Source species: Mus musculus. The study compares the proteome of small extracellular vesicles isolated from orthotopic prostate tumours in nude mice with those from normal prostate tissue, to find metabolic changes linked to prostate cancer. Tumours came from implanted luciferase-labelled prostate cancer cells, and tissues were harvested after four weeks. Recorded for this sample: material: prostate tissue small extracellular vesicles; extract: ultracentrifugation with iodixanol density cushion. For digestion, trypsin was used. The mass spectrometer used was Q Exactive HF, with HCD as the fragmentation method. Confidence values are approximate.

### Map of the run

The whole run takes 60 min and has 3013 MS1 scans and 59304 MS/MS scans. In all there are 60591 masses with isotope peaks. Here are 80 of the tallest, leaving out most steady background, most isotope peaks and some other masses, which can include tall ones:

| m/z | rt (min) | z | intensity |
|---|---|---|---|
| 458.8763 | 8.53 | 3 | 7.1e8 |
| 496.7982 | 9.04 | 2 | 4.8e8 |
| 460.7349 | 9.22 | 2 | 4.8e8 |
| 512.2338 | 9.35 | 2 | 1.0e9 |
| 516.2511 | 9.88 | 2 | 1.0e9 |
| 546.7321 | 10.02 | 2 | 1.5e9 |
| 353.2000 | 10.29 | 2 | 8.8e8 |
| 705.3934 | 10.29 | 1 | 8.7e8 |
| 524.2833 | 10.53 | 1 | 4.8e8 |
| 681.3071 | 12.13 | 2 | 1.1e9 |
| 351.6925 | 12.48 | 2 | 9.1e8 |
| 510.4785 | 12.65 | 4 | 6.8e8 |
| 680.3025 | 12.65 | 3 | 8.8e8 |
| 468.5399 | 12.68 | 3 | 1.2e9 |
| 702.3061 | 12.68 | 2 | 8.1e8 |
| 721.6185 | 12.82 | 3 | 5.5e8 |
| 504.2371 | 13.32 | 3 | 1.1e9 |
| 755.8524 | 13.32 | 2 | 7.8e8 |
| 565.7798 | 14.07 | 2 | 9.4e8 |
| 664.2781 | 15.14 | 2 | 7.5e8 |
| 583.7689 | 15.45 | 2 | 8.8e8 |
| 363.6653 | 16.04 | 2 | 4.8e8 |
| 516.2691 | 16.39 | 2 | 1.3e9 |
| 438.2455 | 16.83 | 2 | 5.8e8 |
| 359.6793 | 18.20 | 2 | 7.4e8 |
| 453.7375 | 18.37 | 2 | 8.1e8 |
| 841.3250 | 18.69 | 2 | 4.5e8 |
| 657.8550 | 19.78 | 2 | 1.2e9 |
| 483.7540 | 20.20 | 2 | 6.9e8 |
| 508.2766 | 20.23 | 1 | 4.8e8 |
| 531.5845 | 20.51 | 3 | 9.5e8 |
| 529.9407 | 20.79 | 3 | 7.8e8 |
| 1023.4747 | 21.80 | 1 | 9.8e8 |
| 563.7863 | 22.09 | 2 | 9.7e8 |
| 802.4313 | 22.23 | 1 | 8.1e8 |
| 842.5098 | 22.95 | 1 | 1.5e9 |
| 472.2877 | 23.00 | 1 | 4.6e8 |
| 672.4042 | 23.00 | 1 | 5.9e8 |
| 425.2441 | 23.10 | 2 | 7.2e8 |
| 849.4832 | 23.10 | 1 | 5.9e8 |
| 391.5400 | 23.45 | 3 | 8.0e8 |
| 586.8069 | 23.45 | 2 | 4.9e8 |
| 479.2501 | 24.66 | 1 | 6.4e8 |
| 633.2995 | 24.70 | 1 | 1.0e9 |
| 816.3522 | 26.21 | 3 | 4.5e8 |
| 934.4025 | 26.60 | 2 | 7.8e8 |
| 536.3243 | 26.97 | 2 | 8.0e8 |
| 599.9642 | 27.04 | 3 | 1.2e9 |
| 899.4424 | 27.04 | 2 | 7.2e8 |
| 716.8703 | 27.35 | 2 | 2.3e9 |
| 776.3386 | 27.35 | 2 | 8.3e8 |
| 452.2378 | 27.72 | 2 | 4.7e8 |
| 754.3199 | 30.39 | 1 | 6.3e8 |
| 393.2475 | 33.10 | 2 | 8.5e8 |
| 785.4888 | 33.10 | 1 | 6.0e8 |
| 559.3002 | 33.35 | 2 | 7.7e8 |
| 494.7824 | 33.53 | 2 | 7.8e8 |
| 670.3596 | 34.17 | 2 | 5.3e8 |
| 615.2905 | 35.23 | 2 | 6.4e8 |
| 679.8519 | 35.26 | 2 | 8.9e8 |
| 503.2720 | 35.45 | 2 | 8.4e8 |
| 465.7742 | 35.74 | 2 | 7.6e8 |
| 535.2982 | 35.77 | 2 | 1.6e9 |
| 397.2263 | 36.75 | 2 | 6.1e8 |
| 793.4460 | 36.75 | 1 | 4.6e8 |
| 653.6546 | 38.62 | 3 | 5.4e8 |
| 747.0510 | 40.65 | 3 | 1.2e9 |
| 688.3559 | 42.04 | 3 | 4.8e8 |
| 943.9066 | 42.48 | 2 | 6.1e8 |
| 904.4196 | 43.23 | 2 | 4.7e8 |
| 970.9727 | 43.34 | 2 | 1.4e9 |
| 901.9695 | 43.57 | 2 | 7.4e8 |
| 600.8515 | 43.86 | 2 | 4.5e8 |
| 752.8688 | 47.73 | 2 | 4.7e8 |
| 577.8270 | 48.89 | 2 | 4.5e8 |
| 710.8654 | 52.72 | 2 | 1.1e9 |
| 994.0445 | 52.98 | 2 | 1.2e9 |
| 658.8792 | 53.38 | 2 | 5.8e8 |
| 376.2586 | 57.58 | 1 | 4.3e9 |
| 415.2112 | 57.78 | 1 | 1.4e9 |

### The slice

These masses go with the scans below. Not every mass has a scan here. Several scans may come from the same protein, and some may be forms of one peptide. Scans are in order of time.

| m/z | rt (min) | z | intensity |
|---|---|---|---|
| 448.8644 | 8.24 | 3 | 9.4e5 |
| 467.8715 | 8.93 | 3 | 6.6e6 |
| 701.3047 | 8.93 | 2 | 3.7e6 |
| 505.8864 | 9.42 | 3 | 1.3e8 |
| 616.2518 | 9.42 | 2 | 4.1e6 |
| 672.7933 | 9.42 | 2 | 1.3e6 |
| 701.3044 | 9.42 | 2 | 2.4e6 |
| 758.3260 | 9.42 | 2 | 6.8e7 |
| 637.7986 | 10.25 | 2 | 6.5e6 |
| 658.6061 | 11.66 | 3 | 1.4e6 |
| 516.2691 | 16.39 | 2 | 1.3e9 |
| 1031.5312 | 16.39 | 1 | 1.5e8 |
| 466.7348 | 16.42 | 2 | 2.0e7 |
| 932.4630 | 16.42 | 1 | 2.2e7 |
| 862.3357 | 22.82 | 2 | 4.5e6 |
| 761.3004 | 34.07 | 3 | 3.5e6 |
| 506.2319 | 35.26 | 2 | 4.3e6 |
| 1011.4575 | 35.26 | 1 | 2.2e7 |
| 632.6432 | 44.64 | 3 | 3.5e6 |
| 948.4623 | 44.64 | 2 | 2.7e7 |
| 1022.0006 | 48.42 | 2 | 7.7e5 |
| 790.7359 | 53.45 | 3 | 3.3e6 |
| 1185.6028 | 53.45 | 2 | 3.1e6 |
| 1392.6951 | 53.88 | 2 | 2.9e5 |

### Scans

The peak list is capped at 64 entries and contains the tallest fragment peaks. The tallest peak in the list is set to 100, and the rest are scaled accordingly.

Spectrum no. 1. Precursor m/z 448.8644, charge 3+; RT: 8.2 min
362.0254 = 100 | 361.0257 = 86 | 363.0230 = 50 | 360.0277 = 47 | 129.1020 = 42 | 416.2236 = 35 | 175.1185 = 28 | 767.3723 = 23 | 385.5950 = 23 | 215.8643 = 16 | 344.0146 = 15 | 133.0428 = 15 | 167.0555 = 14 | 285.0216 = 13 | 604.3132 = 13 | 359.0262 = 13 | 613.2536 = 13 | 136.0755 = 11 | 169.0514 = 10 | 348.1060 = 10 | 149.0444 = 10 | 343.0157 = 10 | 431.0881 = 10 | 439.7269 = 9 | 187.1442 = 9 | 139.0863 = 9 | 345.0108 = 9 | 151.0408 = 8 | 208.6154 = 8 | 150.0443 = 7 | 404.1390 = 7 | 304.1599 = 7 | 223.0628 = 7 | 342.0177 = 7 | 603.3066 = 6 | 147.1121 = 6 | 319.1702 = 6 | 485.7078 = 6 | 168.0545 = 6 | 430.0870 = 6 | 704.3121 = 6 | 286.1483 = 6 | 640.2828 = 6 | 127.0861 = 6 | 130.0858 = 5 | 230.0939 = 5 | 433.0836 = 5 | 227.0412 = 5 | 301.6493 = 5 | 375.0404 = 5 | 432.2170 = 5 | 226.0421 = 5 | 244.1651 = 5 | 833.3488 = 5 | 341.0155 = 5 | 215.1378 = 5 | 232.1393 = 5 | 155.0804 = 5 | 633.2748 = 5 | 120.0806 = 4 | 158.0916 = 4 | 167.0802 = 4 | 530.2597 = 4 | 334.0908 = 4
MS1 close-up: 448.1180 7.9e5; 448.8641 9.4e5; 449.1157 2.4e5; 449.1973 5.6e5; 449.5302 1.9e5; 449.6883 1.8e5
Candidate peptides:
1) LTC[Carbamidomethyl]HEAGC[Carbamidomethyl]PSGR (confidence 90%)
Protein: Mucin-2 (Fcgbpl1, E9PVG8)
Fragment annotation: [(175.1185, "y1"), (232.1393, "y2"), (319.1702, "y3"), (416.2236, "y4"), (208.6154, "y4^2"), (633.2748, "y6"), (704.3121, "y7"), (833.3488, "y8"), (485.7078, "y9^2"), (215.1378, "b2"), (158.0916, "y1-NH3"), (187.1442, "a2"), (133.0428, "immonium C(cam)")]

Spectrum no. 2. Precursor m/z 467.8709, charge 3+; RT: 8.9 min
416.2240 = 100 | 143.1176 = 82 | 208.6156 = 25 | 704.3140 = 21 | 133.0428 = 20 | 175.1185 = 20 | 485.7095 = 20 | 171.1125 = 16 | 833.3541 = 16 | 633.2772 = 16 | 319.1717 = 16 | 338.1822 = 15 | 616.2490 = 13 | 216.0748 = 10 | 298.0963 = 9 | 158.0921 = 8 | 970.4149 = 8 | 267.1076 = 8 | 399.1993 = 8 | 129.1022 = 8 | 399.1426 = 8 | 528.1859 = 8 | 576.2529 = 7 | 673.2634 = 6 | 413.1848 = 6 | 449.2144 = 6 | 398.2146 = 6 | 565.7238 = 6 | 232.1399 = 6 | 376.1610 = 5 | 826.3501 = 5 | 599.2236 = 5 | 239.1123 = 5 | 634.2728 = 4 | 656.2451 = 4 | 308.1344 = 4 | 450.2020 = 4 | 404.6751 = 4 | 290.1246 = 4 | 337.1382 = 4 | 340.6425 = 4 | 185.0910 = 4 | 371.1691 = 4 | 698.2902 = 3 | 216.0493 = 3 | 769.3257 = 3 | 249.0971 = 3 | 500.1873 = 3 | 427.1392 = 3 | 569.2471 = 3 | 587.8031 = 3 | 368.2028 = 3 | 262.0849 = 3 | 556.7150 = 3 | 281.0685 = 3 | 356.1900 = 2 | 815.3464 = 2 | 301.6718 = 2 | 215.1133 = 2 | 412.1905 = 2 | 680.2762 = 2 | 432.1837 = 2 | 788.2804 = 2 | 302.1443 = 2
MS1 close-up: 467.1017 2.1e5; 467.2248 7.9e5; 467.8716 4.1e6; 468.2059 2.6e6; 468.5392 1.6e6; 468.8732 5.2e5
Compared with scan 1, this peptide measures about 57.02 Da heavier. The peaks in common include that scan's y2, y3, y4, y4^2, y6, y7, y8 and y9^2.
Candidate peptides:
1) GLTC[Carbamidomethyl]HEAGC[Carbamidomethyl]PSGR (confidence 99%)
Protein: Mucin-2 (Fcgbpl1, E9PVG8)
Fragment annotation: [(175.1185, "y1"), (232.1399, "y2"), (319.1717, "y3"), (416.2240, "y4"), (208.6156, "y4^2"), (576.2529, "y5"), (633.2772, "y6"), (704.3140, "y7"), (833.3541, "y8"), (970.4149, "y9"), (485.7095, "y9^2"), (565.7238, "y10^2"), (616.2490, "y11^2"), (171.1125, "b2"), (569.2471, "b5"), (698.2902, "b6"), (769.3257, "b7"), (826.3501, "b8"), (158.0921, "y1-NH3"), (215.1133, "y2-NH3"), (302.1443, "y3-NH3"), (398.2146, "y4-H2O"), (399.1993, "y4-NH3"), (308.1344, "y6-H2O^2"), (815.3464, "y8-H2O"), (556.7150, "y10-H2O^2"), (680.2762, "b6-H2O"), (340.6425, "b6-H2O^2"), (376.1610, "b7-H2O^2"), (404.6751, "b8-H2O^2"), (143.1176, "a2"), (185.0910, "int PS"), (239.1123, "int HE-CO"), (249.0971, "int HE-H2O"), (262.0849, "int TC[Carbamidomethyl]"), (267.1076, "int HE"), (298.0963, "int C[Carbamidomethyl]H"), (399.1426, "int TC[Carbamidomethyl]H"), (427.1392, "int C[Carbamidomethyl]HE"), (528.1859, "int TC[Carbamidomethyl]HE"), (133.0428, "immonium C(cam)")]

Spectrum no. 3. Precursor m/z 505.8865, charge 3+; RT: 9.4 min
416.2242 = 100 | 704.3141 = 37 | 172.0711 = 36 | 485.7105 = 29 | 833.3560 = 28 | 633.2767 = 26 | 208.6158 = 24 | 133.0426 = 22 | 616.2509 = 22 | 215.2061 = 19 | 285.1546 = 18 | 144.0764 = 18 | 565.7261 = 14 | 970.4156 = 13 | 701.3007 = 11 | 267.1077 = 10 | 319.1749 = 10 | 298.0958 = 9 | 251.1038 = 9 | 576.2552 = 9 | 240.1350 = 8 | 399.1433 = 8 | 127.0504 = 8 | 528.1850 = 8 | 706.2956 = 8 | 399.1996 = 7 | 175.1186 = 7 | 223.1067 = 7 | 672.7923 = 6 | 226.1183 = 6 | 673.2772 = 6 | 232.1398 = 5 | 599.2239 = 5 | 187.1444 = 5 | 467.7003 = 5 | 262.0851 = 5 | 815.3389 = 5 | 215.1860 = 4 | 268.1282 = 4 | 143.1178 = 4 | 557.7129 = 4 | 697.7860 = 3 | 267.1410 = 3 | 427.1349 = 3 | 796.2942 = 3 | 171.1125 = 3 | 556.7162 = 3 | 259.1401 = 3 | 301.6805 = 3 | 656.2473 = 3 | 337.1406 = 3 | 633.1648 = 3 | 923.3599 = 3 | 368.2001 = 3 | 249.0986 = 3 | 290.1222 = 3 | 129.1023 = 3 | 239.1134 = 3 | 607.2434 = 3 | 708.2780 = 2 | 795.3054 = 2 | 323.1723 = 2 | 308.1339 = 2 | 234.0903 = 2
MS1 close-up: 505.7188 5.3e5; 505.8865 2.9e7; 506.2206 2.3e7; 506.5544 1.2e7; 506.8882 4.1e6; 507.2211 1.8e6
Compared with scan 2, the neutral mass is about 114.05 Da heavier. Shared peaks include that scan's y5, y6, y7, y8, y9, y9^2, y10^2 and y11^2. Moved by the same mass: scan 2's b2 to 285.1546 (b3 here).
Candidate peptides:
1) NGLTC[Carbamidomethyl]HEAGC[Carbamidomethyl]PSGR (confidence 99%)
Protein: Mucin-2 (Fcgbpl1, E9PVG8)
Fragment annotation: [(175.1186, "y1"), (232.1398, "y2"), (319.1749, "y3"), (416.2242, "y4"), (208.6158, "y4^2"), (576.2552, "y5"), (633.2767, "y6"), (704.3141, "y7"), (833.3560, "y8"), (970.4156, "y9"), (485.7105, "y9^2"), (565.7261, "y10^2"), (616.2509, "y11^2"), (672.7923, "y12^2"), (701.3007, "y13^2"), (172.0711, "b2"), (285.1546, "b3"), (399.1996, "y4-NH3"), (308.1339, "y6-H2O^2"), (815.3389, "y8-H2O"), (556.7162, "y10-H2O^2"), (607.2434, "y11-H2O^2"), (268.1282, "b3-NH3"), (795.3054, "b7-NH3"), (923.3599, "b9-NH3"), (144.0764, "a2"), (143.1178, "int GL-CO"), (171.1125, "int GL"), (234.0903, "int TC[Carbamidomethyl]-CO"), (239.1134, "int HE-CO"), (249.0986, "int HE-H2O"), (262.0851, "int TC[Carbamidomethyl]"), (267.1077, "int HE"), (298.0958, "int C[Carbamidomethyl]H"), (399.1433, "int TC[Carbamidomethyl]H"), (528.1850, "int TC[Carbamidomethyl]HE"), (133.0426, "immonium C(cam)")]

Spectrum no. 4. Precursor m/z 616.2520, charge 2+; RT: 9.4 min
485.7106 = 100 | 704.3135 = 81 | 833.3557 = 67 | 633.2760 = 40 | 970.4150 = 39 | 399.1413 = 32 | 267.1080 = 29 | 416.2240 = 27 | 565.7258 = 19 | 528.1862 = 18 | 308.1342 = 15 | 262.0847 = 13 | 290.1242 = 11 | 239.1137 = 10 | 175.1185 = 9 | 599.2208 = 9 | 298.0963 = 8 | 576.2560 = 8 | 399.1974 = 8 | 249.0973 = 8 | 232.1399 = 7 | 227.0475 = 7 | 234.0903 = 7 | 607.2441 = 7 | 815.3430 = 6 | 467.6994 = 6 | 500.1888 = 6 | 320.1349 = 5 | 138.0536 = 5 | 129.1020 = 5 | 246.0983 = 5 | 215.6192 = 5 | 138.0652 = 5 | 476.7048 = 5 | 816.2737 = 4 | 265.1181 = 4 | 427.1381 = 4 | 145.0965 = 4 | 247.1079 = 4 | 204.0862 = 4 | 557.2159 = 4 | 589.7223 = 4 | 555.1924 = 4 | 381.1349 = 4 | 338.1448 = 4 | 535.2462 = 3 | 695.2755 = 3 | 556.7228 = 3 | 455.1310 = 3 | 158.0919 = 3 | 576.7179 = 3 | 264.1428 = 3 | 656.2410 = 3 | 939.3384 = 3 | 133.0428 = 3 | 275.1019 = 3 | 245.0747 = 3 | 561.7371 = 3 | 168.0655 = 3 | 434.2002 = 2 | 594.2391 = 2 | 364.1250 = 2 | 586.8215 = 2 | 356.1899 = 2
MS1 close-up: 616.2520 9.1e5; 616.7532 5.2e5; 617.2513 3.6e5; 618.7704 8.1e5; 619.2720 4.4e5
Compared with scan 1, the neutral mass is about 113.08 Da lighter. Shared peaks include scan 1's y1, y2, y4, y6, y7, y8 and y9^2.
Candidate peptides:
1) TC[Carbamidomethyl]HEAGC[Carbamidomethyl]PSGR (confidence 99%)
Protein: Mucin-2 (Fcgbpl1, E9PVG8)
Fragment annotation: [(175.1185, "y1"), (232.1399, "y2"), (416.2240, "y4"), (576.2560, "y5"), (633.2760, "y6"), (704.3135, "y7"), (833.3557, "y8"), (970.4150, "y9"), (485.7106, "y9^2"), (565.7258, "y10^2"), (262.0847, "b2"), (399.1413, "b3"), (528.1862, "b4"), (599.2208, "b5"), (656.2410, "b6"), (816.2737, "b7"), (158.0919, "y1-NH3"), (399.1974, "y4-NH3"), (308.1342, "y6-H2O^2"), (815.3430, "y8-H2O"), (476.7048, "y9-H2O^2"), (556.7228, "y10-H2O^2"), (557.2159, "y10-NH3^2"), (381.1349, "b3-H2O"), (234.0903, "a2"), (500.1888, "a4"), (607.2441, "parent-H2O^2"), (239.1137, "int HE-CO"), (249.0973, "int HE-H2O"), (267.1080, "int HE"), (298.0963, "int C[Carbamidomethyl]H"), (320.1349, "int HEA-H2O"), (338.1448, "int HEA"), (427.1381, "int C[Carbamidomethyl]HE"), (133.0428, "immonium C(cam)")]

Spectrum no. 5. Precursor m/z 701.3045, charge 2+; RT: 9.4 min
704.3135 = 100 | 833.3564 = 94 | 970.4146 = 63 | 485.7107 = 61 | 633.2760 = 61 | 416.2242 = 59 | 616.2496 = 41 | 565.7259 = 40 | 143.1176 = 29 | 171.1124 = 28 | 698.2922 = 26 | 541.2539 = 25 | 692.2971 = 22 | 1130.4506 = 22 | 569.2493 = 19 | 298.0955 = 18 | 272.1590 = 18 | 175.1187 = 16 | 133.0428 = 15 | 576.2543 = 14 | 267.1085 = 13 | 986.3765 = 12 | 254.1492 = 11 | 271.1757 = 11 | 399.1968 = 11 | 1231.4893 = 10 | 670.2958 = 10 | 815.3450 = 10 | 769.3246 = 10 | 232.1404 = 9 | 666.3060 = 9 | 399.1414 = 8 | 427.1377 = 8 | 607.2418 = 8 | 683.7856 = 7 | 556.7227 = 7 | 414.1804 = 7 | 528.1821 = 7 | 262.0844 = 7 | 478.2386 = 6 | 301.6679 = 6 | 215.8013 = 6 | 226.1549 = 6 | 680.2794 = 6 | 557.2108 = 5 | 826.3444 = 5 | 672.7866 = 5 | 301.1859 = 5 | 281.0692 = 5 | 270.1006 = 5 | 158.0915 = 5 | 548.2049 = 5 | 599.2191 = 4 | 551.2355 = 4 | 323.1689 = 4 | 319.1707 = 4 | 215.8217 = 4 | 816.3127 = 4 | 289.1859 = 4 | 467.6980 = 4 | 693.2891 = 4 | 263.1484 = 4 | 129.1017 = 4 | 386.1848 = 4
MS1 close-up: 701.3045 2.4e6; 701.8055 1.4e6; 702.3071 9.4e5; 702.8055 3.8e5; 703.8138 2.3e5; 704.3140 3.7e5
The same neutral mass as scan 2, at another charge. The peaks in common include scan 2's y5, y6, y7, y8, y9, y9^2, y10^2 and y11^2.
Candidate peptides:
1) GLTC[Carbamidomethyl]HEAGC[Carbamidomethyl]PSGR (confidence 99%)
Protein: Mucin-2 (Fcgbpl1, E9PVG8)
Fragment annotation: [(175.1187, "y1"), (232.1404, "y2"), (319.1707, "y3"), (416.2242, "y4"), (576.2543, "y5"), (633.2760, "y6"), (704.3135, "y7"), (833.3564, "y8"), (970.4146, "y9"), (485.7107, "y9^2"), (1130.4506, "y10"), (565.7259, "y10^2"), (1231.4893, "y11"), (616.2496, "y11^2"), (672.7866, "y12^2"), (171.1124, "b2"), (272.1590, "b3"), (569.2493, "b5"), (698.2922, "b6"), (769.3246, "b7"), (826.3444, "b8"), (986.3765, "b9"), (158.0915, "y1-NH3"), (399.1968, "y4-NH3"), (815.3450, "y8-H2O"), (556.7227, "y10-H2O^2"), (557.2108, "y10-NH3^2"), (607.2418, "y11-H2O^2"), (254.1492, "b3-H2O"), (414.1804, "b4-H2O"), (551.2355, "b5-H2O"), (680.2794, "b6-H2O"), (143.1176, "a2"), (541.2539, "a5"), (670.2958, "a6"), (692.2971, "parent-H2O^2"), (262.0844, "int TC[Carbamidomethyl]"), (267.1085, "int HE"), (270.1006, "int C[Carbamidomethyl]H-CO"), (298.0955, "int C[Carbamidomethyl]H"), (399.1414, "int TC[Carbamidomethyl]H"), (427.1377, "int C[Carbamidomethyl]HE"), (528.1821, "int TC[Carbamidomethyl]HE"), (133.0428, "immonium C(cam)")]

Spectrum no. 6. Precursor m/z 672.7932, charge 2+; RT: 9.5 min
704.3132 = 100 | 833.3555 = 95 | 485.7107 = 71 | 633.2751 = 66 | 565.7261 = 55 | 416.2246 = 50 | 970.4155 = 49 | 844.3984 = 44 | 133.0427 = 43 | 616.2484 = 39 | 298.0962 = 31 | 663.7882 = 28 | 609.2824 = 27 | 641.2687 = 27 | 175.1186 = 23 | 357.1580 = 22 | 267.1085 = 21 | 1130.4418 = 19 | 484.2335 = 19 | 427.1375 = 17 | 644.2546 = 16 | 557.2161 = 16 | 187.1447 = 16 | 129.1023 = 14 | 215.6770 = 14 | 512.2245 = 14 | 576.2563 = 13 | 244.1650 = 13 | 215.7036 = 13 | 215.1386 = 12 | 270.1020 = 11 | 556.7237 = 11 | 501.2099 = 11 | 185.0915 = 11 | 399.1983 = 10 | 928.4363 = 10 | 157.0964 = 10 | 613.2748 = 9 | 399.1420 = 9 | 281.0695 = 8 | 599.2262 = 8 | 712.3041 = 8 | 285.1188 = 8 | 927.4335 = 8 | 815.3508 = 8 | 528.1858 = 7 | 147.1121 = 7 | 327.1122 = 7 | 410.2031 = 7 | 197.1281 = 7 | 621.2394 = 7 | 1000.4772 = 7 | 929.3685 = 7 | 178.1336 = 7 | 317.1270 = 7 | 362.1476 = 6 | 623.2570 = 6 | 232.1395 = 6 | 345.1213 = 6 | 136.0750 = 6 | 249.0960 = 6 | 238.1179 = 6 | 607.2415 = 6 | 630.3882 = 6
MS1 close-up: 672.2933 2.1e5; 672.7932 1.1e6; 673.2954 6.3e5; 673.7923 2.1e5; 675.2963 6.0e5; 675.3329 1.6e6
Same neutral mass as scan 1, at another charge. Recurring here: that scan's b2, y1, y2, y4, y6, y7, y8 and y9^2.
Candidate peptides:
1) LTC[Carbamidomethyl]HEAGC[Carbamidomethyl]PSGR (confidence 99%)
Protein: Mucin-2 (Fcgbpl1, E9PVG8)
Fragment annotation: [(175.1186, "y1"), (232.1395, "y2"), (416.2246, "y4"), (576.2563, "y5"), (633.2751, "y6"), (704.3132, "y7"), (833.3555, "y8"), (970.4155, "y9"), (485.7107, "y9^2"), (1130.4418, "y10"), (565.7261, "y10^2"), (616.2484, "y11^2"), (215.1386, "b2"), (512.2245, "b4"), (641.2687, "b5"), (712.3041, "b6"), (929.3685, "b8"), (399.1983, "y4-NH3"), (815.3508, "y8-H2O"), (556.7237, "y10-H2O^2"), (607.2415, "y11-H2O^2"), (197.1281, "b2-H2O"), (357.1580, "b3-H2O"), (623.2570, "b5-H2O"), (187.1447, "a2"), (484.2335, "a4"), (613.2748, "a5"), (663.7882, "parent-H2O^2"), (157.0964, "int PS-CO"), (185.0915, "int PS"), (249.0960, "int HE-H2O"), (267.1085, "int HE"), (270.1020, "int C[Carbamidomethyl]H-CO"), (298.0962, "int C[Carbamidomethyl]H"), (327.1122, "int C[Carbamidomethyl]PS-H2O"), (345.1213, "int C[Carbamidomethyl]PS"), (399.1420, "int TC[Carbamidomethyl]H"), (427.1375, "int C[Carbamidomethyl]HE"), (528.1858, "int TC[Carbamidomethyl]HE"), (133.0427, "immonium C(cam)")]

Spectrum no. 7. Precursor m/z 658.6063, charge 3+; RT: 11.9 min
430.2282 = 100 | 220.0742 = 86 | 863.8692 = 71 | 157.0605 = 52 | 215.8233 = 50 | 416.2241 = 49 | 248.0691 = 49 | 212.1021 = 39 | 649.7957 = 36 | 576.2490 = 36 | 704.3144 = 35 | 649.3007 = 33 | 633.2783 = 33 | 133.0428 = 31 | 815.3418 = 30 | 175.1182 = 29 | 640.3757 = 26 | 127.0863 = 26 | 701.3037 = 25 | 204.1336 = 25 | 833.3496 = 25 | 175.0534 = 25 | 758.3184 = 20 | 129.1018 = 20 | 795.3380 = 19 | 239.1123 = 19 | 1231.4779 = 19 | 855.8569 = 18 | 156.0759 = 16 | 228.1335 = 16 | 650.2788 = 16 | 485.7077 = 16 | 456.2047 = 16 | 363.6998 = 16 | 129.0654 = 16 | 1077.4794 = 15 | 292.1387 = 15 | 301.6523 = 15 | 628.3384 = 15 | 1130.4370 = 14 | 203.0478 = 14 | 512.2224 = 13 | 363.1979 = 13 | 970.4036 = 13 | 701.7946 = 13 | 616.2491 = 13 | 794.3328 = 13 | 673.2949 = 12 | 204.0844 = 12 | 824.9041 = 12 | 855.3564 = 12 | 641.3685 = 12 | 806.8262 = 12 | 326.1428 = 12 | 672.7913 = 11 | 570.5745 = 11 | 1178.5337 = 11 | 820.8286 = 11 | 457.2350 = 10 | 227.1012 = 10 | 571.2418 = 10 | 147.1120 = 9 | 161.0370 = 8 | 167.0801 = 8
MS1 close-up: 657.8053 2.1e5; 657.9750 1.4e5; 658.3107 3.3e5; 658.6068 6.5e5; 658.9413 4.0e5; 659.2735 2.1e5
Relative to scan 3, the neutral mass is about 458.16 Da heavier. The peaks in common include scan 3's y6, y7, y8, y9, y9^2, y11^2, y12^2 and y13^2.
Candidate peptides:
1) C[Carbamidomethyl]SPNNGLTC[Carbamidomethyl]HEAGC[Carbamidomethyl]PSGR (confidence 99%)
Protein: Mucin-2 (Fcgbpl1, E9PVG8)
Fragment annotation: [(175.1182, "y1"), (416.2241, "y4"), (576.2490, "y5"), (633.2783, "y6"), (704.3144, "y7"), (833.3496, "y8"), (970.4036, "y9"), (485.7077, "y9^2"), (1130.4370, "y10"), (1231.4779, "y11"), (616.2491, "y11^2"), (672.7913, "y12^2"), (701.3037, "y13^2"), (758.3184, "y14^2"), (815.3418, "y15^2"), (863.8692, "y16^2"), (248.0691, "b2"), (806.8262, "y15-NH3^2"), (855.3564, "y16-NH3^2"), (133.0428, "a1"), (220.0742, "a2"), (129.0654, "int AG"), (212.1021, "int PN"), (326.1428, "int PNN"), (512.2224, "int LTC[Carbamidomethyl]H"), (673.2949, "y12^2 M+1"), (855.8569, "y16-NH3^2 M+1")]

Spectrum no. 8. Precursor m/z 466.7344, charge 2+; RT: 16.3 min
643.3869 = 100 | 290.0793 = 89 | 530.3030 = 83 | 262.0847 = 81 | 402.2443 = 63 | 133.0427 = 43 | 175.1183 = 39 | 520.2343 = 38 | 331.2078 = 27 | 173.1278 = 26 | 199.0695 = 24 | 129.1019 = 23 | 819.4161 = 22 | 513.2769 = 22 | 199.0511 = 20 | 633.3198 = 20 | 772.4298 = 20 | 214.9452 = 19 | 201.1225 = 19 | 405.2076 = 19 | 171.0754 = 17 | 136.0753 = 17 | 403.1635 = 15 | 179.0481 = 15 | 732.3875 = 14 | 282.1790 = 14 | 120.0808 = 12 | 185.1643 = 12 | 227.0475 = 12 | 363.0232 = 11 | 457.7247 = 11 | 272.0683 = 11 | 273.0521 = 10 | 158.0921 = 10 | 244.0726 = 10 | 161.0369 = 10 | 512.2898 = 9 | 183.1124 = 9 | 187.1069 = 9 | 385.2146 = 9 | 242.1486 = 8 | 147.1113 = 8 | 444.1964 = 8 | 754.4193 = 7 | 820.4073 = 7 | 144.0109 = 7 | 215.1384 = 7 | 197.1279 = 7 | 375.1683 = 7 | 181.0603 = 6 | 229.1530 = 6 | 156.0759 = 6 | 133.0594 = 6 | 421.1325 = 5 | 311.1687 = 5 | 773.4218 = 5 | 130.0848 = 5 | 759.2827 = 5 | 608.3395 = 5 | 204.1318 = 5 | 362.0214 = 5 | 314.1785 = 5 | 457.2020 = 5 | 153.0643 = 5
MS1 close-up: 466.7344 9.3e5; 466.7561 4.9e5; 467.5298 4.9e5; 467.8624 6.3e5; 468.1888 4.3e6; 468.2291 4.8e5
Candidate peptides:
1) C[Carbamidomethyl]EIQAGVR (confidence 99%)
Protein: Mucin-2 (Fcgbpl1, E9PVG8)
Fragment annotation: [(175.1183, "y1"), (331.2078, "y3"), (402.2443, "y4"), (530.3030, "y5"), (643.3869, "y6"), (772.4298, "y7"), (290.0793, "b2"), (403.1635, "b3"), (158.0921, "y1-NH3"), (314.1785, "y3-NH3"), (385.2146, "y4-NH3"), (513.2769, "y5-NH3"), (754.4193, "y7-H2O"), (272.0683, "b2-H2O"), (133.0427, "a1"), (262.0847, "a2"), (375.1683, "a3"), (457.7247, "parent-H2O^2"), (242.1486, "int IQ")]

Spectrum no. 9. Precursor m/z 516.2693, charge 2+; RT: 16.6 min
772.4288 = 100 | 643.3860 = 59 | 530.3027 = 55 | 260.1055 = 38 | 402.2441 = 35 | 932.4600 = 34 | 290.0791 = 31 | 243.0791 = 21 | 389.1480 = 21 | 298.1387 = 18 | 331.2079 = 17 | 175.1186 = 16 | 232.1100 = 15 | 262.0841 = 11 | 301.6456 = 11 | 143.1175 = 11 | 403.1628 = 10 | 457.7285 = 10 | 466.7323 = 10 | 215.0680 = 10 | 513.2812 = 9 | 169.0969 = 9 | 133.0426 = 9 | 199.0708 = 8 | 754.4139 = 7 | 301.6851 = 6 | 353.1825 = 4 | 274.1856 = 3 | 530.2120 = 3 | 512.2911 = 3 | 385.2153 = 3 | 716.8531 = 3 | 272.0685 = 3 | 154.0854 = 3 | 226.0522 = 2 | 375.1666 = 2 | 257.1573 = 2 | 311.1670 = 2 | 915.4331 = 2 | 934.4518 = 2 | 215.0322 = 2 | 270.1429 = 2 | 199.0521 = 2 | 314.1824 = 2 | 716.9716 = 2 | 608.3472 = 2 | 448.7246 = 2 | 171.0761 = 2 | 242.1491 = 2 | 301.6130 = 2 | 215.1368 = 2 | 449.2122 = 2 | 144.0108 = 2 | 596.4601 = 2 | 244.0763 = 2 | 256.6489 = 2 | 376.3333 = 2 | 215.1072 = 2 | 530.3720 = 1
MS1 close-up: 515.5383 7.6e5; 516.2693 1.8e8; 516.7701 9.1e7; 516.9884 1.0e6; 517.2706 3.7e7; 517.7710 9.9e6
Against scan 8, the neutral mass is about 99.07 Da heavier. The peaks in common include scan 8's y1, y3, y4, y5, y6 and y7. Moved by the same mass: scan 8's b2 to 389.1480 (b3 here).
Candidate peptides:
1) VC[Carbamidomethyl]EIQAGVR (confidence 99%)
Protein: Mucin-2 (Fcgbpl1, E9PVG8)
Fragment annotation: [(175.1186, "y1"), (274.1856, "y2"), (331.2079, "y3"), (402.2441, "y4"), (530.3027, "y5"), (643.3860, "y6"), (772.4288, "y7"), (932.4600, "y8"), (466.7323, "y8^2"), (260.1055, "b2"), (389.1480, "b3"), (257.1573, "y2-NH3"), (314.1824, "y3-NH3"), (385.2153, "y4-NH3"), (513.2812, "y5-NH3"), (754.4139, "y7-H2O"), (915.4331, "y8-NH3"), (457.7285, "y8-H2O^2"), (232.1100, "a2"), (242.1491, "int IQ"), (262.0841, "int C[Carbamidomethyl]E-CO"), (272.0685, "int C[Carbamidomethyl]E-H2O"), (290.0791, "int C[Carbamidomethyl]E"), (403.1628, "int C[Carbamidomethyl]EI"), (133.0426, "immonium C(cam)")]

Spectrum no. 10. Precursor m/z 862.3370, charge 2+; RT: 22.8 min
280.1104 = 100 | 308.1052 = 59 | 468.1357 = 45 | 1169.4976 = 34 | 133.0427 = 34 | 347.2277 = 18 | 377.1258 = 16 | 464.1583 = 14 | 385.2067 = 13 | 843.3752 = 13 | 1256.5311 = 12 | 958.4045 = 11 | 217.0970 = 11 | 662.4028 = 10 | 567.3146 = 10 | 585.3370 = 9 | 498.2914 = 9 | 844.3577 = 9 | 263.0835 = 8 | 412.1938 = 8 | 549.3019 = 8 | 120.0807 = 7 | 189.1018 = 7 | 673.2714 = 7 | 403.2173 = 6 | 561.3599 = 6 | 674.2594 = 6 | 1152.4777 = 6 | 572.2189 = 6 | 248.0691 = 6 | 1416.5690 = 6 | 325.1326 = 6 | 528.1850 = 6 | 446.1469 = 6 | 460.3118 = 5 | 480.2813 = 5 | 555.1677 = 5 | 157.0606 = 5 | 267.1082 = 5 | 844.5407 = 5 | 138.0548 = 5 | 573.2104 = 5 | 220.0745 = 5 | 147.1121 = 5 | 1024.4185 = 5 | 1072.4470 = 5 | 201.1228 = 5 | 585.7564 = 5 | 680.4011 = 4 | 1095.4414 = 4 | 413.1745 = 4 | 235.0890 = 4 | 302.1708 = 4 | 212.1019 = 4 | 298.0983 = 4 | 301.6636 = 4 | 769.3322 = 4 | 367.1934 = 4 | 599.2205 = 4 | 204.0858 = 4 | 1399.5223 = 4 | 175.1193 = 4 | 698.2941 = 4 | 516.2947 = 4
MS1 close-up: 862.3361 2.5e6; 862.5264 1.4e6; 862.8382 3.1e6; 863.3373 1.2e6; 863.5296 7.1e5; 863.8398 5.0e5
Candidate peptides:
1) C[Carbamidomethyl]FC[Carbamidomethyl]SPNNGLTC[Carbamidomethyl]HEAG (confidence 99%)
Protein: Mucin-2 (Fcgbpl1, E9PVG8)
Fragment annotation: [(413.1745, "y4"), (573.2104, "y5"), (674.2594, "y6"), (844.3577, "y8"), (958.4045, "y9"), (1072.4470, "y10"), (1169.4976, "y11"), (1256.5311, "y12"), (1416.5690, "y13"), (308.1052, "b2"), (468.1357, "b3"), (555.1677, "b4"), (769.3322, "y7-H2O"), (1152.4777, "y11-NH3"), (1399.5223, "y13-NH3"), (133.0427, "a1"), (280.1104, "a2"), (212.1019, "int PN"), (220.0745, "int C[Carbamidomethyl]S-CO"), (248.0691, "int C[Carbamidomethyl]S"), (267.1082, "int HE"), (298.0983, "int C[Carbamidomethyl]H"), (528.1850, "int TC[Carbamidomethyl]HE"), (120.0807, "immonium F")]

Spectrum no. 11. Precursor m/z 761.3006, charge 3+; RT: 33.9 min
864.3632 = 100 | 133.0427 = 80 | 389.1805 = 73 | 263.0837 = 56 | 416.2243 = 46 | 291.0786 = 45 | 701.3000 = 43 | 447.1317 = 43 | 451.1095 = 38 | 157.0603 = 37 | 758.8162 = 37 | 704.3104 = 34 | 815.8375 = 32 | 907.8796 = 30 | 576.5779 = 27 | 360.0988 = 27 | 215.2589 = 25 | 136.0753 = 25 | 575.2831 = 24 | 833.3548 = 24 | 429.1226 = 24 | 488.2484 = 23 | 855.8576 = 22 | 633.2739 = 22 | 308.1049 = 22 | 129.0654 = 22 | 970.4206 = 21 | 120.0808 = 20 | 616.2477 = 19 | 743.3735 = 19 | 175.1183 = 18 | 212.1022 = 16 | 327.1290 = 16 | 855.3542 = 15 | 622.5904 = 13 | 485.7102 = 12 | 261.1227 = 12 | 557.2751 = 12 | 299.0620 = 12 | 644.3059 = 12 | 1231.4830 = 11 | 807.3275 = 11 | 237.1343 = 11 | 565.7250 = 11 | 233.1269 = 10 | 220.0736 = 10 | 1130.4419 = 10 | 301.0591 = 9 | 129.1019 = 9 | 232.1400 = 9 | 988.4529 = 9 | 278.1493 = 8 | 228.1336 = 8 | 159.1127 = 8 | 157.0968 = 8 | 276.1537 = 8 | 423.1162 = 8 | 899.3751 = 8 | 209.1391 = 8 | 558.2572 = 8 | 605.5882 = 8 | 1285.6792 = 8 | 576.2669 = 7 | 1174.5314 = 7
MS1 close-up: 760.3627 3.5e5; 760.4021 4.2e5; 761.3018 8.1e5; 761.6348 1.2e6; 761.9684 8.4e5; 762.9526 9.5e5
Relative to scan 7, this peptide measures about 308.08 Da heavier. The peaks in common include that scan's y7, y8, y9, y9^2, y10, y11, y11^2 and y13^2.
Candidate peptides:
1) C[Carbamidomethyl]FC[Carbamidomethyl]SPNN[Deamidated]GLTC[Carbamidomethyl]HEAGC[Carbamidomethyl]PSGR (confidence 98%)
Protein: Mucin-2 (Fcgbpl1, E9PVG8)
Fragment annotation: [(175.1183, "y1"), (232.1400, "y2"), (416.2243, "y4"), (633.2739, "y6"), (704.3104, "y7"), (833.3548, "y8"), (970.4206, "y9"), (485.7102, "y9^2"), (1130.4419, "y10"), (565.7250, "y10^2"), (1231.4830, "y11"), (616.2477, "y11^2"), (701.3000, "y13^2"), (758.8162, "y14^2"), (815.8375, "y15^2"), (864.3632, "y16^2"), (907.8796, "y17^2"), (605.5882, "y17^3"), (308.1049, "b2"), (807.3275, "y15-NH3^2"), (855.3542, "y16-H2O^2"), (855.8576, "y16-NH3^2"), (899.3751, "y17-NH3^2"), (133.0427, "a1"), (129.0654, "int AG"), (212.1022, "int PN"), (327.1290, "int PNN[Deamidated]"), (120.0808, "immonium F")]

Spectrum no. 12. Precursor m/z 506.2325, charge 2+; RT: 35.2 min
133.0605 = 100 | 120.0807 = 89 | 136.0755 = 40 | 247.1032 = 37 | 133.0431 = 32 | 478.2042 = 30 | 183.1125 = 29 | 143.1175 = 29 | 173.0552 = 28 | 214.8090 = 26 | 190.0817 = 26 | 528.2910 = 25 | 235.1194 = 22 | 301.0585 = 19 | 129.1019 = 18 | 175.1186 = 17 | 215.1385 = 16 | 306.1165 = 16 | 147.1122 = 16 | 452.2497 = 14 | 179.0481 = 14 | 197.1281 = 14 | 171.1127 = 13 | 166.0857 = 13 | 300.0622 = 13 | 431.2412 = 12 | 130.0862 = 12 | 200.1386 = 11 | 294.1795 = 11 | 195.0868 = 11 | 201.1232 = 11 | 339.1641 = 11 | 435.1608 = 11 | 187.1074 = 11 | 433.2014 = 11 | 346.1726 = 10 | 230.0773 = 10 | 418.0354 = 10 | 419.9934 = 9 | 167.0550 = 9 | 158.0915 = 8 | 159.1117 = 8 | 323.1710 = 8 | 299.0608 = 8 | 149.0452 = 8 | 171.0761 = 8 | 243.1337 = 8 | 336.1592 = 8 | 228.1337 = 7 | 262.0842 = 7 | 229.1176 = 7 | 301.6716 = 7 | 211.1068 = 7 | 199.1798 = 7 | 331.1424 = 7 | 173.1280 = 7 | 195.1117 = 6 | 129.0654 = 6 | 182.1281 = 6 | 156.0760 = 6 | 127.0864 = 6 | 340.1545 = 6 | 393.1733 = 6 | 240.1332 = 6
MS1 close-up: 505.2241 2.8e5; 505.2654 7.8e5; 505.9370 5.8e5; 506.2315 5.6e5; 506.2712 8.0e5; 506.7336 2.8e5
Candidate peptides:
1) GLC[Carbamidomethyl]TFSVGGN (confidence 99%)
Protein: Mucin-2 (Fcgbpl1, E9PVG8)
Fragment annotation: [(133.0605, "y1"), (190.0817, "y2"), (247.1032, "y3"), (346.1726, "y4"), (433.2014, "y5"), (171.1127, "b2"), (331.1424, "b3"), (173.0552, "y2-NH3"), (230.0773, "y3-NH3"), (143.1175, "a2"), (120.0807, "immonium F"), (133.0431, "immonium C(cam)")]

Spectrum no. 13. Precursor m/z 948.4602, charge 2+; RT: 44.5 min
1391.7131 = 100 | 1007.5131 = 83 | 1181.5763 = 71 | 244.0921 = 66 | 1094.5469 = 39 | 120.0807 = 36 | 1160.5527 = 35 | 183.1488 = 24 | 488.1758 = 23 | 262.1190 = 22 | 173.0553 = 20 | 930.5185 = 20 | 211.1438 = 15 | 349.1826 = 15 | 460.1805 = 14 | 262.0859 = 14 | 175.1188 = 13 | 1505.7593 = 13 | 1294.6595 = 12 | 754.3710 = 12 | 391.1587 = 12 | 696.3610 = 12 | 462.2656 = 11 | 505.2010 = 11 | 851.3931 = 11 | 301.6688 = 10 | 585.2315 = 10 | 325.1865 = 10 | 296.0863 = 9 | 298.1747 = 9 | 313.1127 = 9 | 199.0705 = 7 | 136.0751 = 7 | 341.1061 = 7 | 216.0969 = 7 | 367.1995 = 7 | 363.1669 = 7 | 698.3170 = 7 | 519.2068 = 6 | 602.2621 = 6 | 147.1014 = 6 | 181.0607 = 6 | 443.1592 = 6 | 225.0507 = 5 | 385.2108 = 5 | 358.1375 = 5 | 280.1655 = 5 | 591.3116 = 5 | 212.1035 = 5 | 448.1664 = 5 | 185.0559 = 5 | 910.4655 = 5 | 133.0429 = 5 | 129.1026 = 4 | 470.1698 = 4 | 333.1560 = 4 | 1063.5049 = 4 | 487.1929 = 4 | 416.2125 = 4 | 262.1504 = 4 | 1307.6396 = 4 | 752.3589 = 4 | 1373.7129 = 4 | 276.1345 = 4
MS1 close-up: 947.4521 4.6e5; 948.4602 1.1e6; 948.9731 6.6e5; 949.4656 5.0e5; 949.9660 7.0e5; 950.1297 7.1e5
Candidate peptides:
1) DGAFNPISSPGVYELSSR (confidence 99%)
Protein: Mucin-2 (Fcgbpl1, E9PVG8)
Fragment annotation: [(175.1188, "y1"), (262.1504, "y2"), (349.1826, "y3"), (462.2656, "y4"), (591.3116, "y5"), (754.3710, "y6"), (910.4655, "y8"), (1007.5131, "y9"), (1094.5469, "y10"), (1181.5763, "y11"), (1294.6595, "y12"), (1391.7131, "y13"), (696.3610, "y13^2"), (1505.7593, "y14"), (173.0553, "b2"), (244.0921, "b3"), (391.1587, "b4"), (505.2010, "b5"), (1373.7129, "y13-H2O"), (487.1929, "b5-H2O"), (488.1758, "b5-NH3"), (585.2315, "b6-NH3"), (698.3170, "b7-NH3"), (216.0969, "a3"), (363.1669, "a4"), (183.1488, "int PI-CO"), (211.1438, "int PI"), (212.1035, "int NP"), (262.1190, "int FN"), (276.1345, "int GAF"), (280.1655, "int PIS-H2O"), (298.1747, "int PIS"), (325.1865, "int NPI"), (333.1560, "int AFN"), (120.0807, "immonium F"), (136.0751, "immonium Y")]

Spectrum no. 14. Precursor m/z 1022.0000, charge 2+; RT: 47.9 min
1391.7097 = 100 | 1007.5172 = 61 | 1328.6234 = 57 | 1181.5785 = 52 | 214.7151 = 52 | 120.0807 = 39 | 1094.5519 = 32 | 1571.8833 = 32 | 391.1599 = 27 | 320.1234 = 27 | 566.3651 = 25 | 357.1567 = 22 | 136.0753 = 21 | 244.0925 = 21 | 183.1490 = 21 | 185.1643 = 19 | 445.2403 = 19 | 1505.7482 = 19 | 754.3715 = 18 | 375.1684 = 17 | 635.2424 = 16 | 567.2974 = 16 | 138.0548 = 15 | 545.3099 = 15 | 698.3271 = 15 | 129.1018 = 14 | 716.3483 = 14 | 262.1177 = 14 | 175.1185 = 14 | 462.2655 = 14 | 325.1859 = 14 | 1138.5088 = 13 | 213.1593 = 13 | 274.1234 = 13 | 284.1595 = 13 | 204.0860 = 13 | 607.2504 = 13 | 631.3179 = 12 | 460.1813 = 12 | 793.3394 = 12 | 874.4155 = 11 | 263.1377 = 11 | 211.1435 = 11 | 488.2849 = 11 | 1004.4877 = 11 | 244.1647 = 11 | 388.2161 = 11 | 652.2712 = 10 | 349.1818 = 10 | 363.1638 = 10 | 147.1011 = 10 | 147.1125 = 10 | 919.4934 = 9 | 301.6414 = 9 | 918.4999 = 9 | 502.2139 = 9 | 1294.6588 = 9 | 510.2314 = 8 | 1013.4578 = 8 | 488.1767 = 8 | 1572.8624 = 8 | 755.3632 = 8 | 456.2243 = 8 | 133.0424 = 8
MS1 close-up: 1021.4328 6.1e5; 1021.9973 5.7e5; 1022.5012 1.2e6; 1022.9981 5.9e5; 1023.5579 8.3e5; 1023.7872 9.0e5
Relative to scan 13, the neutral mass is about 147.08 Da heavier. The peaks in common include scan 13's y4, y6, y9, y10, y11, y12, y13 and y14. Shifted by that mass: that scan's b5 to 652.2712 (b6 here).
Candidate peptides:
1) FDGAFNPISSPGVYELSSR (confidence 99%)
Protein: Mucin-2 (Fcgbpl1, E9PVG8)
Fragment annotation: [(175.1185, "y1"), (349.1818, "y3"), (462.2655, "y4"), (754.3715, "y6"), (1007.5172, "y9"), (1094.5519, "y10"), (1181.5785, "y11"), (1294.6588, "y12"), (1391.7097, "y13"), (1505.7482, "y14"), (320.1234, "b3"), (391.1599, "b4"), (652.2712, "b6"), (445.2403, "y4-NH3"), (635.2424, "b6-NH3"), (363.1638, "a4"), (183.1490, "int PI-CO"), (211.1435, "int PI"), (244.0925, "int DGA"), (262.1177, "int FN"), (263.1377, "int VY"), (325.1859, "int NPI"), (120.0807, "immonium F"), (136.0753, "immonium Y")]

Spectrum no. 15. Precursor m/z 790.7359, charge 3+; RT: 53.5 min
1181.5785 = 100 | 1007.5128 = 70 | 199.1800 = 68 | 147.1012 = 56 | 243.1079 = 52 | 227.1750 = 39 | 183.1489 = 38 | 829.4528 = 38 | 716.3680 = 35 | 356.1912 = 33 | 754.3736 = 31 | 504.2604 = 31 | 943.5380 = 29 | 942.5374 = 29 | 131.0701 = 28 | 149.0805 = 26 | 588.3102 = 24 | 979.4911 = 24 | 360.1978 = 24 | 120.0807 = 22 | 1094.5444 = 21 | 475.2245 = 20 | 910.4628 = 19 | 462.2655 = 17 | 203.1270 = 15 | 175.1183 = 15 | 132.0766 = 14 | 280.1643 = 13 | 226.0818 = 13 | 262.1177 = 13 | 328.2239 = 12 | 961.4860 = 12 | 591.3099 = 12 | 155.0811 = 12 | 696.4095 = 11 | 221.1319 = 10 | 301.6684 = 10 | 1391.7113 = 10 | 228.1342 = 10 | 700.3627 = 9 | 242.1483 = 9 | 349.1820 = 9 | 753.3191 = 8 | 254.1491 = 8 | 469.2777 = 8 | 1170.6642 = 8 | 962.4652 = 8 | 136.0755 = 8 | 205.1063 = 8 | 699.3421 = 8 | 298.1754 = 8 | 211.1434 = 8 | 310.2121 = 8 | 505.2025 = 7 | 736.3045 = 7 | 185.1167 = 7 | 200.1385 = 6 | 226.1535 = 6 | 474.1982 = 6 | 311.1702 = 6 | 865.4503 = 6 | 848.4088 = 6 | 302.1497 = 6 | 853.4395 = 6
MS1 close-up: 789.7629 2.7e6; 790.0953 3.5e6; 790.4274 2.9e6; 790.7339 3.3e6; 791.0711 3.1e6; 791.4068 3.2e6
Relative to scan 14, this peptide measures about 327.20 Da heavier. Recurring here: scan 14's y1, y3, y4, y6, y9, y10, y11 and y13. Moved by the same mass: that scan's b6 to 979.4911 (b9 here).
Candidate peptides:
1) LITFDGAFNPISSPGVYELSSR (confidence 99%)
Protein: Mucin-2 (Fcgbpl1, E9PVG8)
Fragment annotation: [(175.1183, "y1"), (349.1820, "y3"), (462.2655, "y4"), (591.3099, "y5"), (754.3736, "y6"), (853.4395, "y7"), (910.4628, "y8"), (1007.5128, "y9"), (504.2604, "y9^2"), (1094.5444, "y10"), (1181.5785, "y11"), (1391.7113, "y13"), (227.1750, "b2"), (328.2239, "b3"), (865.4503, "b8"), (979.4911, "b9"), (310.2121, "b3-H2O"), (700.3627, "b7-H2O"), (961.4860, "b9-H2O"), (962.4652, "b9-NH3"), (199.1800, "a2"), (155.0811, "int PG"), (183.1489, "int PI-CO"), (211.1434, "int PI"), (254.1491, "int PGV"), (262.1177, "int FN"), (280.1643, "int PIS-H2O"), (298.1754, "int PIS"), (120.0807, "immonium F"), (136.0755, "immonium Y")]

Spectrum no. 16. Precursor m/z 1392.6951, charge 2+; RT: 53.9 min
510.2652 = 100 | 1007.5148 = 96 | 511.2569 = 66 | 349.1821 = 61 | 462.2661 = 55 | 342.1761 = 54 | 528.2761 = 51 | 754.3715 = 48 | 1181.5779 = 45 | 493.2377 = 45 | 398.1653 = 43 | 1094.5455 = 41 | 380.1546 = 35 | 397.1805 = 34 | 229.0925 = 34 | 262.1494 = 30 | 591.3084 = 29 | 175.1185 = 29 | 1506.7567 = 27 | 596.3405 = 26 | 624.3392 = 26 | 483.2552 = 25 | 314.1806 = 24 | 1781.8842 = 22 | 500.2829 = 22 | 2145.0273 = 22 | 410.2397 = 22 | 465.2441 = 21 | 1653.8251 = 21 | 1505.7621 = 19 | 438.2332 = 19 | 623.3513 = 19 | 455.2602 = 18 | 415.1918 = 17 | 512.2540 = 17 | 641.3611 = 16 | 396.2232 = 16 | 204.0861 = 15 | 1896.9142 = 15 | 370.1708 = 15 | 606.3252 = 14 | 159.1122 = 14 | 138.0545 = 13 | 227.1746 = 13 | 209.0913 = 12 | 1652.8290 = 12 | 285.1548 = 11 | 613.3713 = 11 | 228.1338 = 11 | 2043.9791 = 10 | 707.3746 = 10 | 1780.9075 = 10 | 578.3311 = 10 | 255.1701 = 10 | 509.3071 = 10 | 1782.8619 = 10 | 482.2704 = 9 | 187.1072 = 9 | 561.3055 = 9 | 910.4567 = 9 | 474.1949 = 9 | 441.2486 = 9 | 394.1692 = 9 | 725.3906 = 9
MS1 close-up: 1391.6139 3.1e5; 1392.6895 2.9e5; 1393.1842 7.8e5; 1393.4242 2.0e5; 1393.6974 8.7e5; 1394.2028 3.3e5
Compared with scan 15, this peptide measures about 414.19 Da heavier. Shared peaks include that scan's y3, y4, y5, y6, y8, y9, y10 and y11. Shifted by that mass: that scan's b2 to 641.3611 (b7 here).
Candidate peptides:
1) SVGGNLITFDGAFNPISSPGVYELSSR (confidence 99%)
Protein: Mucin-2 (Fcgbpl1, E9PVG8)
Fragment annotation: [(175.1185, "y1"), (262.1494, "y2"), (349.1821, "y3"), (462.2661, "y4"), (591.3084, "y5"), (754.3715, "y6"), (910.4567, "y8"), (1007.5148, "y9"), (1094.5455, "y10"), (1181.5779, "y11"), (1505.7621, "y14"), (1652.8290, "y15"), (187.1072, "b2"), (415.1918, "b5"), (528.2761, "b6"), (641.3611, "b7"), (397.1805, "b5-H2O"), (398.1653, "b5-NH3"), (510.2652, "b6-H2O"), (623.3513, "b7-H2O"), (624.3392, "b7-NH3"), (159.1122, "a2"), (500.2829, "a6"), (227.1746, "int LI"), (228.1338, "int NL"), (229.0925, "int GGN"), (285.1548, "int GNL"), (342.1761, "int GGNL"), (1506.7567, "y14 M+1"), (1653.8251, "y15 M+1")]

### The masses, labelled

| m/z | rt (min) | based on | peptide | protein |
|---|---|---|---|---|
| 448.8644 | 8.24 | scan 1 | LTC[Carbamidomethyl]HEAGC[Carbamidomethyl]PSGR | Fcgbpl1 |
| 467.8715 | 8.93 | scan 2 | GLTC[Carbamidomethyl]HEAGC[Carbamidomethyl]PSGR | Fcgbpl1 |
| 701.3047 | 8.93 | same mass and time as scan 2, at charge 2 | GLTC[Carbamidomethyl]HEAGC[Carbamidomethyl]PSGR | Fcgbpl1 |
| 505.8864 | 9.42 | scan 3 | NGLTC[Carbamidomethyl]HEAGC[Carbamidomethyl]PSGR | Fcgbpl1 |
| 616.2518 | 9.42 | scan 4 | TC[Carbamidomethyl]HEAGC[Carbamidomethyl]PSGR | Fcgbpl1 |
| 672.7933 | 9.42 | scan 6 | LTC[Carbamidomethyl]HEAGC[Carbamidomethyl]PSGR | Fcgbpl1 |
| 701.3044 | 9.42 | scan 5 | GLTC[Carbamidomethyl]HEAGC[Carbamidomethyl]PSGR | Fcgbpl1 |
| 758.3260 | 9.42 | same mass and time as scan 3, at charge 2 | NGLTC[Carbamidomethyl]HEAGC[Carbamidomethyl]PSGR | Fcgbpl1 |
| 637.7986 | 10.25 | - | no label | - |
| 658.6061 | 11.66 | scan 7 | C[Carbamidomethyl]SPNNGLTC[Carbamidomethyl]HEAGC[Carbamidomethyl]PSGR | Fcgbpl1 |
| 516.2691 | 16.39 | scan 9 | VC[Carbamidomethyl]EIQAGVR | Fcgbpl1 |
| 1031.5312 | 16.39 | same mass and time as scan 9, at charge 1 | VC[Carbamidomethyl]EIQAGVR | Fcgbpl1 |
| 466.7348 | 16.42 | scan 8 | C[Carbamidomethyl]EIQAGVR | Fcgbpl1 |
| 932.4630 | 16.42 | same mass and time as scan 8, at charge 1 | C[Carbamidomethyl]EIQAGVR | Fcgbpl1 |
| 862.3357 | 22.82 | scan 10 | C[Carbamidomethyl]FC[Carbamidomethyl]SPNNGLTC[Carbamidomethyl]HEAG | Fcgbpl1 |
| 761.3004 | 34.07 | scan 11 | C[Carbamidomethyl]FC[Carbamidomethyl]SPNN[Deamidated]GLTC[Carbamidomethyl]HEAGC[Carbamidomethyl]PSGR | Fcgbpl1 |
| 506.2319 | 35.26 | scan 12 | GLC[Carbamidomethyl]TFSVGGN | Fcgbpl1 |
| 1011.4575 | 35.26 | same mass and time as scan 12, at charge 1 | GLC[Carbamidomethyl]TFSVGGN | Fcgbpl1 |
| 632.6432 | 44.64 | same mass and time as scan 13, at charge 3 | DGAFNPISSPGVYELSSR | Fcgbpl1 |
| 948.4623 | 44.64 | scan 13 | DGAFNPISSPGVYELSSR | Fcgbpl1 |
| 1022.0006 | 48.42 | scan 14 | FDGAFNPISSPGVYELSSR | Fcgbpl1 |
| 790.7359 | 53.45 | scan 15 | LITFDGAFNPISSPGVYELSSR | Fcgbpl1 |
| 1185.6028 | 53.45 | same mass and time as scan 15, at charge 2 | LITFDGAFNPISSPGVYELSSR | Fcgbpl1 |
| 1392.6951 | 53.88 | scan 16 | SVGGNLITFDGAFNPISSPGVYELSSR | Fcgbpl1 |

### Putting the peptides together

- Scans 1, 2, 3, 4, 5, 6, 7, 8, 9, 10, 11, 12, 13, 14, 15 and 16: 14 peptides of Mucin-2 (Fcgbpl1, E9PVG8). These scans cover residues 2374-2402 and 2409-2440 of its 2581 residues.